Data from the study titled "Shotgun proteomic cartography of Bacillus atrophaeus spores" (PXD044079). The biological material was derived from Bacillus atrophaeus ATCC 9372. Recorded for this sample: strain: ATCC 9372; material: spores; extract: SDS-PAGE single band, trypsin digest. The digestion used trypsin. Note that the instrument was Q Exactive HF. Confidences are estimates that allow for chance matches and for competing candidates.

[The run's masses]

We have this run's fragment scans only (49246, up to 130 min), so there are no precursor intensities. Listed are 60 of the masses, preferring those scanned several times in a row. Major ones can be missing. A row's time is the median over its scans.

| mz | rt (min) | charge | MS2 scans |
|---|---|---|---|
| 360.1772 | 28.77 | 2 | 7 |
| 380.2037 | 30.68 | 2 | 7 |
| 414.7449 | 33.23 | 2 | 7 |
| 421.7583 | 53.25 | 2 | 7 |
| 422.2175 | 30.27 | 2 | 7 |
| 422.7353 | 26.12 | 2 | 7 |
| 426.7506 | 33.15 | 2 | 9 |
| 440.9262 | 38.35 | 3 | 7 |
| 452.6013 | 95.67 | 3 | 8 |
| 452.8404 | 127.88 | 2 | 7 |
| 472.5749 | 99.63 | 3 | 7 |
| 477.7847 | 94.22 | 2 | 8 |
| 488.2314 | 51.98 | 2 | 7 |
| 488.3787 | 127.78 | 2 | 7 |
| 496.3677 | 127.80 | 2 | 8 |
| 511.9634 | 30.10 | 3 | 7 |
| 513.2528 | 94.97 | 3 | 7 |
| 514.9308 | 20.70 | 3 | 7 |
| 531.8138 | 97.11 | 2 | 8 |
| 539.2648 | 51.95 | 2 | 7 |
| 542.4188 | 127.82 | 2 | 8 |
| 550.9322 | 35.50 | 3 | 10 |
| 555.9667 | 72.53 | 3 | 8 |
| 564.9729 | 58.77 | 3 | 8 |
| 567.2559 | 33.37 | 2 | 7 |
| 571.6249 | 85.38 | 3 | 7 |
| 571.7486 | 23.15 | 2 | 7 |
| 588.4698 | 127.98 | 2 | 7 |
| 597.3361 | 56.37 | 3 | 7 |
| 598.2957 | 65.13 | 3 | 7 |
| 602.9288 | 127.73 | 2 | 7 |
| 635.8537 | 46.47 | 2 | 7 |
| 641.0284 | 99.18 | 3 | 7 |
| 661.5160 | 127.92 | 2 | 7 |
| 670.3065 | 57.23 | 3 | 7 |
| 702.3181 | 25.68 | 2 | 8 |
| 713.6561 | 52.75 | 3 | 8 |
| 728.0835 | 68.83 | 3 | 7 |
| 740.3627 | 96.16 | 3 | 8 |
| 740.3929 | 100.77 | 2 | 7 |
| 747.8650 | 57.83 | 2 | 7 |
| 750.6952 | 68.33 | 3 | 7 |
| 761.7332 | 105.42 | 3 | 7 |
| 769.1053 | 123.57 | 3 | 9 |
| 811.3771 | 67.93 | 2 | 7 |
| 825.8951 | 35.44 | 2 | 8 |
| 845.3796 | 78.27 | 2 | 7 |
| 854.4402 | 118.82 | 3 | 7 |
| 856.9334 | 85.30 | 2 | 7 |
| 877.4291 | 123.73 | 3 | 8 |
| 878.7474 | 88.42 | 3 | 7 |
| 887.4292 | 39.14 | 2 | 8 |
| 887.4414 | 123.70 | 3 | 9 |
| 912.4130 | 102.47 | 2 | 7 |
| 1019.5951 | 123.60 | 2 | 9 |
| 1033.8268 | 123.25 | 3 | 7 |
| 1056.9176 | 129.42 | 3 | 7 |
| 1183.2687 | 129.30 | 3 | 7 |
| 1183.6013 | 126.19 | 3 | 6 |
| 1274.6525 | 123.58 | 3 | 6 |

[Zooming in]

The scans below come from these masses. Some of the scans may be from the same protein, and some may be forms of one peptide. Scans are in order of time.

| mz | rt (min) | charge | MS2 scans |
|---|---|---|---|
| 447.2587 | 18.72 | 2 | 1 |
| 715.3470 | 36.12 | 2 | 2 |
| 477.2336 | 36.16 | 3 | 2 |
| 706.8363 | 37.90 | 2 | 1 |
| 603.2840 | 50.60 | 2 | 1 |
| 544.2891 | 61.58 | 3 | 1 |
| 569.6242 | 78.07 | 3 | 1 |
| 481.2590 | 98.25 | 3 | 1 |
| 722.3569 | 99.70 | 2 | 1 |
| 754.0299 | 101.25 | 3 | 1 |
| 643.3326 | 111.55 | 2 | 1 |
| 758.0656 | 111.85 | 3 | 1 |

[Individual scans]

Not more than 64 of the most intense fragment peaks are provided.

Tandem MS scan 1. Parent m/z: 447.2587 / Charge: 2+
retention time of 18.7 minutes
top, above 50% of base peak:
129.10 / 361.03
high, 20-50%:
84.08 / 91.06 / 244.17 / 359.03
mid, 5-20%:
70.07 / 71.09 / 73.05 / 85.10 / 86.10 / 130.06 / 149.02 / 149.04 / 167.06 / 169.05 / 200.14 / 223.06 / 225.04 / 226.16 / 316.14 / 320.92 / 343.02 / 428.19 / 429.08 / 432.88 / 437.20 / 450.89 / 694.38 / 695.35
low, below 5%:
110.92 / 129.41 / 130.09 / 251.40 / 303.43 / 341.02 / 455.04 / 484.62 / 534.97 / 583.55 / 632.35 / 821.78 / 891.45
Assigned peaks: imm. P = 70.07, imm. K-NH3 = 84.08, y1-H2O = 129.10, y1-NH3 = 130.09, b2 = 200.14, y2-H2O = 226.16, y2 = 244.17, b6-H2O = 632.35, y6 = 694.38
Leading candidate: AKTYSVPK, probability 90%
Source protein: Probable transcriptional regulatory protein BATR1942_01025 (BATR1942_01025, A0ABM5LTS8)

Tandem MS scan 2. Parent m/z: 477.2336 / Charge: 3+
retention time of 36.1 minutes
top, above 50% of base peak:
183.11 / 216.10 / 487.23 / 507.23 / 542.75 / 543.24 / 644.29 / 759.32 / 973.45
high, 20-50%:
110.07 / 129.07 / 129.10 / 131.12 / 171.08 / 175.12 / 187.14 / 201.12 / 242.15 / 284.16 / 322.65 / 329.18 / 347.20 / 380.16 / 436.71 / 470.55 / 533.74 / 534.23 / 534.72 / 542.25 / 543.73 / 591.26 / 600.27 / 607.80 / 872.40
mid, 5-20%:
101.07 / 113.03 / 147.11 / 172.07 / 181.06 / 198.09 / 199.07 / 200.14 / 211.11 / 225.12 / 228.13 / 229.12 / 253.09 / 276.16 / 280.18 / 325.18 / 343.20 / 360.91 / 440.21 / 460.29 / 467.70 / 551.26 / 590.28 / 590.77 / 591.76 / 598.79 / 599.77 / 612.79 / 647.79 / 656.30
Assigned peaks: imm. Q = 101.07, imm. H = 110.07, y1 = 175.12, b2-H2O = 198.09, b2-NH3 = 199.07, int(NL-CO) = 200.14, int(ID-CO) = 201.12, b2 = 216.10, int(NL) = 228.13, int(ID) = 229.12, int(LQ) = 242.15, int(DH) = 253.09, y2 = 276.16, y5^2 = 322.65, int(LQT-H2O) = 325.18, b3 = 329.18, int(LQT) = 343.20, y3 = 347.20, y6^2 = 380.16, y7^2 = 436.71, b4-NH3 = 440.21, y8^2 = 487.23, y4 = 507.23, b9^2 = 542.25, y9-NH3^2 = 542.75, y9^2 = 551.26, y10-H2O^2 = 598.79, y10^2 = 607.80, y5 = 644.29, y11-NH3^2 = 656.30, y6 = 759.32, y7 = 872.40, y8 = 973.45
Leading candidate: TNLQTIDHC(+57.02)ATR, probability 99%
Source protein: PTS system N-acetylglucosamine-specific transporter subunit IICB (BATR1942_01455, A0ABM5LU30)

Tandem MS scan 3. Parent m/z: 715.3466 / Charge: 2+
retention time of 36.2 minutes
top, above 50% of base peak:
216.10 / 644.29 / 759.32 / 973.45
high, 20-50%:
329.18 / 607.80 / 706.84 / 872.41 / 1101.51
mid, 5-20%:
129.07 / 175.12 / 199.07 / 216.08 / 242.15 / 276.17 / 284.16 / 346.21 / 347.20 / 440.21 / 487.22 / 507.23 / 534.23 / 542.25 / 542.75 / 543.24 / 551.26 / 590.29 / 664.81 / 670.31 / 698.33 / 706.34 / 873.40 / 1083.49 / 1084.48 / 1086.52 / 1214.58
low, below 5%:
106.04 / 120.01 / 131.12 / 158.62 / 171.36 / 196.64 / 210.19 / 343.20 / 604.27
Same neutral mass as scan 2, in a different charge state and at about the same time. Shared peaks include scan 2's y4, y5, y6, y7, y8, y8^2, y9^2 and y10^2.
Assigned peaks: y1 = 175.12, b2-NH3 = 199.07, b2 = 216.10, int(LQ) = 242.15, y2 = 276.17, b3 = 329.18, y3 = 347.20, b4-NH3 = 440.21, y8^2 = 487.22, y4 = 507.23, b9^2 = 542.25, y9-NH3^2 = 542.75, y9^2 = 551.26, y10^2 = 607.80, y5 = 644.29, parent-H2O^2 = 706.34, parent-NH3^2 = 706.84, y6 = 759.32, y7 = 872.41, y8 = 973.45, b9 = 1083.49, y9-NH3 = 1084.48, y9 = 1101.51, y10 = 1214.58
Leading candidate: TNLQTIDHC(+57.02)ATR, probability 99%
Source protein: PTS system N-acetylglucosamine-specific transporter subunit IICB (BATR1942_01455, A0ABM5LU30)

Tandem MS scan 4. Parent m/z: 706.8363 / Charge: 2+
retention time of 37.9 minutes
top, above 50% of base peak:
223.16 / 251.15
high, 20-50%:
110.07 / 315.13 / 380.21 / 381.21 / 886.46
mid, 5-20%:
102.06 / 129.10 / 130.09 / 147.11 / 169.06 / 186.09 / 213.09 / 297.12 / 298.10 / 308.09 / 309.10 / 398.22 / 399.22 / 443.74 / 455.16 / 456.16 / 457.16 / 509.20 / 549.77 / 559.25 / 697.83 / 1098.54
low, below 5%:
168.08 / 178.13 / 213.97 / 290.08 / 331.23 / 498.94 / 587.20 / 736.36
Assigned peaks: imm. E = 102.06, y1-H2O = 129.10, y1-NH3 = 130.09, y1 = 147.11, b2-H2O = 168.08, b2-NH3 = 169.06, b2 = 186.09, b3-H2O = 297.12, b3-NH3 = 298.10, b3 = 315.13, y3 = 331.23, y8^2 = 443.74, b5-H2O = 509.20, y10^2 = 549.77, parent-H2O^2 = 697.83, y8 = 886.46, y10 = 1098.54
Leading candidate: QGEPDPESNQALK, probability 90%
Source protein: Probable transcriptional regulatory protein BATR1942_01025 (BATR1942_01025, A0ABM5LTS8)

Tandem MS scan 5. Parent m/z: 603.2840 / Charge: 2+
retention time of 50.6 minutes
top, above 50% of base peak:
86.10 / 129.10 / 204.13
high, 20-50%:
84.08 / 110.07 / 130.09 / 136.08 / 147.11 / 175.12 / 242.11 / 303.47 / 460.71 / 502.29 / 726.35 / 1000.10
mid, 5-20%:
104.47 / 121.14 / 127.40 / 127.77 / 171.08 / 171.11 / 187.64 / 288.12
Assigned peaks: imm. K-NH3 = 84.08, imm. L/I = 86.10, imm. H = 110.07, y1-H2O = 129.10, y1-NH3 = 130.09, imm. Y = 136.08, y1 = 147.11, b2 = 171.11, y2 = 204.13, y8^2 = 460.71, y6 = 726.35
Leading candidate: LGDGHYMLDGK, probability 99%
Source protein: Transporter or sensor (BATR1942_02405, A0ABM5LUU9)

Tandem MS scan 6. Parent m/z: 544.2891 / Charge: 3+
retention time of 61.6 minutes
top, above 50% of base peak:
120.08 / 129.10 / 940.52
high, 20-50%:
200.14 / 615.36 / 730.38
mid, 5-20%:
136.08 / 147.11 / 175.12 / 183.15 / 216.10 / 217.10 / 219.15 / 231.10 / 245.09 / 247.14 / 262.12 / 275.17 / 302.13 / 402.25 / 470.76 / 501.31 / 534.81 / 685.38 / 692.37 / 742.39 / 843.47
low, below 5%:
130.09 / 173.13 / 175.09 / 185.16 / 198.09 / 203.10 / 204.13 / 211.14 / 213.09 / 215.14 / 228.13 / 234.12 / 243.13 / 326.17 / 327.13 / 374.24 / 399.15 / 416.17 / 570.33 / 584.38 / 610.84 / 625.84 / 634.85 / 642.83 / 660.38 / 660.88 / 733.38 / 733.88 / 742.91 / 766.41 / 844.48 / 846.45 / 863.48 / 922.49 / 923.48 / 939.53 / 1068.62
Assigned peaks: nothing assigned
Leading candidate: unassigned

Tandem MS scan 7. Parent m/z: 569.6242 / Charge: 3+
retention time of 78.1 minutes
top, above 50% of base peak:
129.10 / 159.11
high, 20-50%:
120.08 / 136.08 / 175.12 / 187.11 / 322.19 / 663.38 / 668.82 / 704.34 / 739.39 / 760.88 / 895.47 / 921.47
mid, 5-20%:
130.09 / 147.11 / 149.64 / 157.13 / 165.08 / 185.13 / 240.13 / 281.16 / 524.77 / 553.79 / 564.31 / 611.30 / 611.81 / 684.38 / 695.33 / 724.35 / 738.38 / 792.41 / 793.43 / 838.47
Assigned peaks: imm. F = 120.08, int(IA-CO) = 157.13, a2 = 159.11, y1 = 175.12, int(IA) = 185.13, b2 = 187.11, y2 = 322.19, y9^2 = 553.79, y4 = 564.31, y10^2 = 611.30, y10^2 M+1 = 611.81, y5 = 663.38, y11^2 = 668.82, y12-H2O^2 = 695.33, y12^2 = 704.34, y13^2 = 760.88, y6 = 792.41, y7 = 921.47
Leading candidate: SVIADDGKEEVIEFR, probability 99%
Source protein: DUF1934 domain-containing protein (BATR1942_16630, A0ABN3ZDY2)

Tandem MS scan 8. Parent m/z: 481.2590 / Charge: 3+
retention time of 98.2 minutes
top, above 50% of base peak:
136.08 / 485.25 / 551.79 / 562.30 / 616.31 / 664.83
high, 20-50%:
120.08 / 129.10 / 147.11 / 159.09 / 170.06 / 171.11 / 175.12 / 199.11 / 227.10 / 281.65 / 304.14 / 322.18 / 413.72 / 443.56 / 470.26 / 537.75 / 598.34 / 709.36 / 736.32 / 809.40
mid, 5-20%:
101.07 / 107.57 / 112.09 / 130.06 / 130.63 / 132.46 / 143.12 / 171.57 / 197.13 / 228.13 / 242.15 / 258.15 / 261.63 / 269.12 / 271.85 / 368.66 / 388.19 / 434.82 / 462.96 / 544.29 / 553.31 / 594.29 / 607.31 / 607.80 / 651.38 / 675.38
Assigned peaks: imm. R-NH3 = 112.09, imm. F = 120.08, imm. Y = 136.08, y1 = 175.12, y7^2 = 413.72, y11^3 = 443.56, y8^2 = 470.26, y9^2 = 551.79, y10-H2O^2 = 607.31, y10-NH3^2 = 607.80, y10^2 = 616.31, y11^2 = 664.83, y7-NH3 = 809.40
Leading candidate: LPEYLGFFSGRR, probability 99%
Source protein: PTS system N-acetylglucosamine-specific transporter subunit IICB (BATR1942_01455, A0ABM5LU30)

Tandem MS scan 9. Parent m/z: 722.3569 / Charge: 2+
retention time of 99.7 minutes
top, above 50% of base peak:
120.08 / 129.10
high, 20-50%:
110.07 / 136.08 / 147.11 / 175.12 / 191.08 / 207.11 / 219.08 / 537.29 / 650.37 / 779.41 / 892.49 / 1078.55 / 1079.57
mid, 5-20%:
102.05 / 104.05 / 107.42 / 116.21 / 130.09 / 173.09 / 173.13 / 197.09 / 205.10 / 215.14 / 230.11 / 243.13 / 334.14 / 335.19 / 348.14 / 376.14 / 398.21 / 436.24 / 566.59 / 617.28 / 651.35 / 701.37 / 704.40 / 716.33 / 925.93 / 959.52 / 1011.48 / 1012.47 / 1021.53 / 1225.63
Assigned peaks: imm. E = 102.05, imm. M = 104.05, imm. F = 120.08, y1-H2O = 129.10, y1-NH3 = 130.09, y1 = 147.11, a2 = 191.08, int(FG) = 205.10, int(LT) = 215.14, b2 = 219.08, int(EL) = 243.13, int(FGE) = 334.14, y3 = 335.19, b3-H2O = 348.14, y4 = 436.24, y5 = 537.29, y6 = 650.37, y7 = 779.41, y8 = 892.49, y9 = 1021.53, y10 = 1078.55, y11 = 1225.63
Leading candidate: MSFGELELTTSTK, probability 99%
Source protein: DUF1934 domain-containing protein (BATR1942_16630, A0ABN3ZDY2)

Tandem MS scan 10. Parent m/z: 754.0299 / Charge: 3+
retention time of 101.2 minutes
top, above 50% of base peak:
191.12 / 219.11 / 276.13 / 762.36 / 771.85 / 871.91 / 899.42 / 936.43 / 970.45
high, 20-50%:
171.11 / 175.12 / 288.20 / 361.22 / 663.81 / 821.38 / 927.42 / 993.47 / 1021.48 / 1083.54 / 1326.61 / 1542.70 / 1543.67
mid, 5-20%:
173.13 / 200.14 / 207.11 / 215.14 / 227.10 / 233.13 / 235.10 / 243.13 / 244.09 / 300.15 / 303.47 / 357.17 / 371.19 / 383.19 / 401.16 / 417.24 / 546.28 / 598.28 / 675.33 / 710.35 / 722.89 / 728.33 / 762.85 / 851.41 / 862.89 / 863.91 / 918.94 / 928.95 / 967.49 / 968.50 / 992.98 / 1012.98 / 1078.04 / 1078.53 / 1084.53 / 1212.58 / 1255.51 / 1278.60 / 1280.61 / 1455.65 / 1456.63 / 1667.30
Assigned peaks: int(GL) = 171.11, y1 = 175.12, a2 = 191.12, int(LE-CO) = 215.14, b2 = 219.11, int(LE) = 243.13, int(EN) = 244.09, b3 = 276.13, y2 = 288.20, int(GLE) = 300.15, int(NEL) = 357.17, y3 = 417.24, y4 = 546.28, y10-NH3^2 = 598.28, y11^2 = 663.81, y5 = 675.33, y12^2 = 728.33, y6 = 762.36, y13-H2O^2 = 762.85, y13^2 = 771.85, y14^2 = 821.38, y15-H2O^2 = 862.89, y15^2 = 871.91, y7 = 899.42, y16-H2O^2 = 927.42, y16^2 = 936.43, y8 = 970.45, y17^2 = 992.98, y18-NH3^2 = 1012.98, y18^2 = 1021.48, y9 = 1083.54, y10 = 1212.58, y11 = 1326.61, y12 = 1455.65, y13 = 1542.70
Leading candidate: AFGLETVSENELAHSEEELR, probability 99%
Source protein: Transporter or sensor (BATR1942_02405, A0ABM5LUU9)

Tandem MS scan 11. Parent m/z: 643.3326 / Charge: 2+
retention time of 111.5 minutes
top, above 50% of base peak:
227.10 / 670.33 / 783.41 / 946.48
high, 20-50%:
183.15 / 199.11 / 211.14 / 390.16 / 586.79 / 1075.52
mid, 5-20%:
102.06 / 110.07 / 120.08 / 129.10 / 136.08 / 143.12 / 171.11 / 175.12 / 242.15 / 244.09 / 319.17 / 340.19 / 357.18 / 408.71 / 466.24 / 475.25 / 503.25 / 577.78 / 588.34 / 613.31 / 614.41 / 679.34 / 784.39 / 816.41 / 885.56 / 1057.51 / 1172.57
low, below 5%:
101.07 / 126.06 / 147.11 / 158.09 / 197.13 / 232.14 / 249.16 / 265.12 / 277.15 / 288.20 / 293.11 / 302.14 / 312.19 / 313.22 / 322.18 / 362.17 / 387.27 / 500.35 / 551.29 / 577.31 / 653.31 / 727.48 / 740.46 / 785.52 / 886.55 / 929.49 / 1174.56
Assigned peaks: imm. E = 102.06, imm. F = 120.08, imm. Y = 136.08, y1-NH3 = 158.09, y1 = 175.12, a2 = 183.15, int(PE-CO) = 199.11, b2 = 211.14, int(PE) = 227.10, y2 = 232.14, int(YL-CO) = 249.16, int(EY-CO) = 265.12, int(YL) = 277.15, int(EY) = 293.11, y3-NH3 = 302.14, a3 = 312.19, y3 = 319.17, b3-H2O = 322.18, b3 = 340.19, int(PEY) = 390.16, y4 = 466.24, a4 = 475.25, b4 = 503.25, y10-H2O^2 = 577.78, y10^2 = 586.79, y5 = 613.31, y6-NH3 = 653.31, y6 = 670.33, y7 = 783.41, y8 = 946.48, y9-H2O = 1057.51, y9 = 1075.52, y10 = 1172.57
Leading candidate: LPEYLGFFSGR, probability 99%
Source protein: PTS system N-acetylglucosamine-specific transporter subunit IICB (BATR1942_01455, A0ABM5LU30)
Another precursor seems to contribute: VAAVEAEGDAQTGINIVLR, 3+, precursor 642.68. Ions: b2 = 171.11, b3 = 242.15, y2 = 288.20, y3 = 387.27, y4 = 500.35, y6 = 727.48

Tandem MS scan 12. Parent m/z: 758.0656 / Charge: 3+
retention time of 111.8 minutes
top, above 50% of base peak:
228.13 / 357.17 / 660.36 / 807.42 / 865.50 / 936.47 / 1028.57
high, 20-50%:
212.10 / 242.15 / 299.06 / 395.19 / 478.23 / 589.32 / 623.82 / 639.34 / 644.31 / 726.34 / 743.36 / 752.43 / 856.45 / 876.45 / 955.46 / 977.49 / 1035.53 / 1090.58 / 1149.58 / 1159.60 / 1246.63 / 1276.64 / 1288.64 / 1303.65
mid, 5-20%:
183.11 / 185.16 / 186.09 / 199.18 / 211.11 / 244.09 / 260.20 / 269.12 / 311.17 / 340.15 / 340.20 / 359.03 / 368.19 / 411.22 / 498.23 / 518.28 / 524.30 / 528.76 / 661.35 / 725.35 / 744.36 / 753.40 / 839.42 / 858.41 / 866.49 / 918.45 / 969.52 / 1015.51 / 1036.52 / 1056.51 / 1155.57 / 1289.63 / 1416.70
Assigned peaks: y2 = 260.20, int(GPN) = 269.12, int(PNV) = 311.17, int(GPNV) = 368.19, b6-H2O = 498.23, y4 = 518.28, y5 = 589.32, y11^2 = 623.82, b7 = 644.31, y6 = 660.36, b8-H2O = 725.35, b8-NH3 = 726.34, b8 = 743.36, y7 = 807.42, b9-NH3 = 839.42, b9 = 856.45, y8-H2O = 918.45, y8 = 936.47, b10 = 969.52, y9 = 1035.53, y10 = 1149.58, y11 = 1246.63, y12 = 1303.65
Leading candidate: AGSNSVQVIIGPNVEFAAEELK, probability 99%
Source protein: PTS system N-acetylglucosamine-specific transporter subunit IICB (BATR1942_01455, A0ABM5LU30)

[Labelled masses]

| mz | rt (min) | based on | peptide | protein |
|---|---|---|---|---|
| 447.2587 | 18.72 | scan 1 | AKTYSVPK | Probable transcriptional regulatory protein BATR1942_01025 (A0ABM5LTS8) |
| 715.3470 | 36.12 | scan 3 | TNLQTIDHC(+57.02)ATR | PTS system N-acetylglucosamine-specific transporter subunit IICB (A0ABM5LU30) |
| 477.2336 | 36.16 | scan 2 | TNLQTIDHC(+57.02)ATR | PTS system N-acetylglucosamine-specific transporter subunit IICB (A0ABM5LU30) |
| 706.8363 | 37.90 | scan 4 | QGEPDPESNQALK | Probable transcriptional regulatory protein BATR1942_01025 (A0ABM5LTS8) |
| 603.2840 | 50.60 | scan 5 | LGDGHYMLDGK | Transporter or sensor (A0ABM5LUU9) |
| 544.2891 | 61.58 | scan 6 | no label | - |
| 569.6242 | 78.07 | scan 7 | SVIADDGKEEVIEFR | DUF1934 domain-containing protein (A0ABN3ZDY2) |
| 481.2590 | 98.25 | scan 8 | LPEYLGFFSGRR | PTS system N-acetylglucosamine-specific transporter subunit IICB (A0ABM5LU30) |
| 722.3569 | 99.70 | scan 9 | MSFGELELTTSTK | DUF1934 domain-containing protein (A0ABN3ZDY2) |
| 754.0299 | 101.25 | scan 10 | AFGLETVSENELAHSEEELR | Transporter or sensor (A0ABM5LUU9) |
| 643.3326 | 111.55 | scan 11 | LPEYLGFFSGR | PTS system N-acetylglucosamine-specific transporter subunit IICB (A0ABM5LU30) |
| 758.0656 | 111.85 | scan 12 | AGSNSVQVIIGPNVEFAAEELK | PTS system N-acetylglucosamine-specific transporter subunit IICB (A0ABM5LU30) |

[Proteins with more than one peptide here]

- Scans 1 and 4: 2 peptides of Probable transcriptional regulatory protein BATR1942_01025 (BATR1942_01025, A0ABM5LTS8). These scans cover residues 36-48 and 54-61 of its 239 residues.
- Scans 2, 3, 8, 11 and 12: 4 peptides of PTS system N-acetylglucosamine-specific transporter subunit IICB (BATR1942_01455, A0ABM5LU30). These scans cover residues 118-129, 389-400 and 427-448 of its 453 residues.
- Scans 5 and 10: 2 peptides of Transporter or sensor (BATR1942_02405, A0ABM5LUU9). These scans cover residues 166-185 and 356-366 of its 444 residues.
- Scans 7 and 9: 2 peptides of DUF1934 domain-containing protein (BATR1942_16630, A0ABN3ZDY2). These scans cover residues 13-27 and 89-101 of its 142 residues.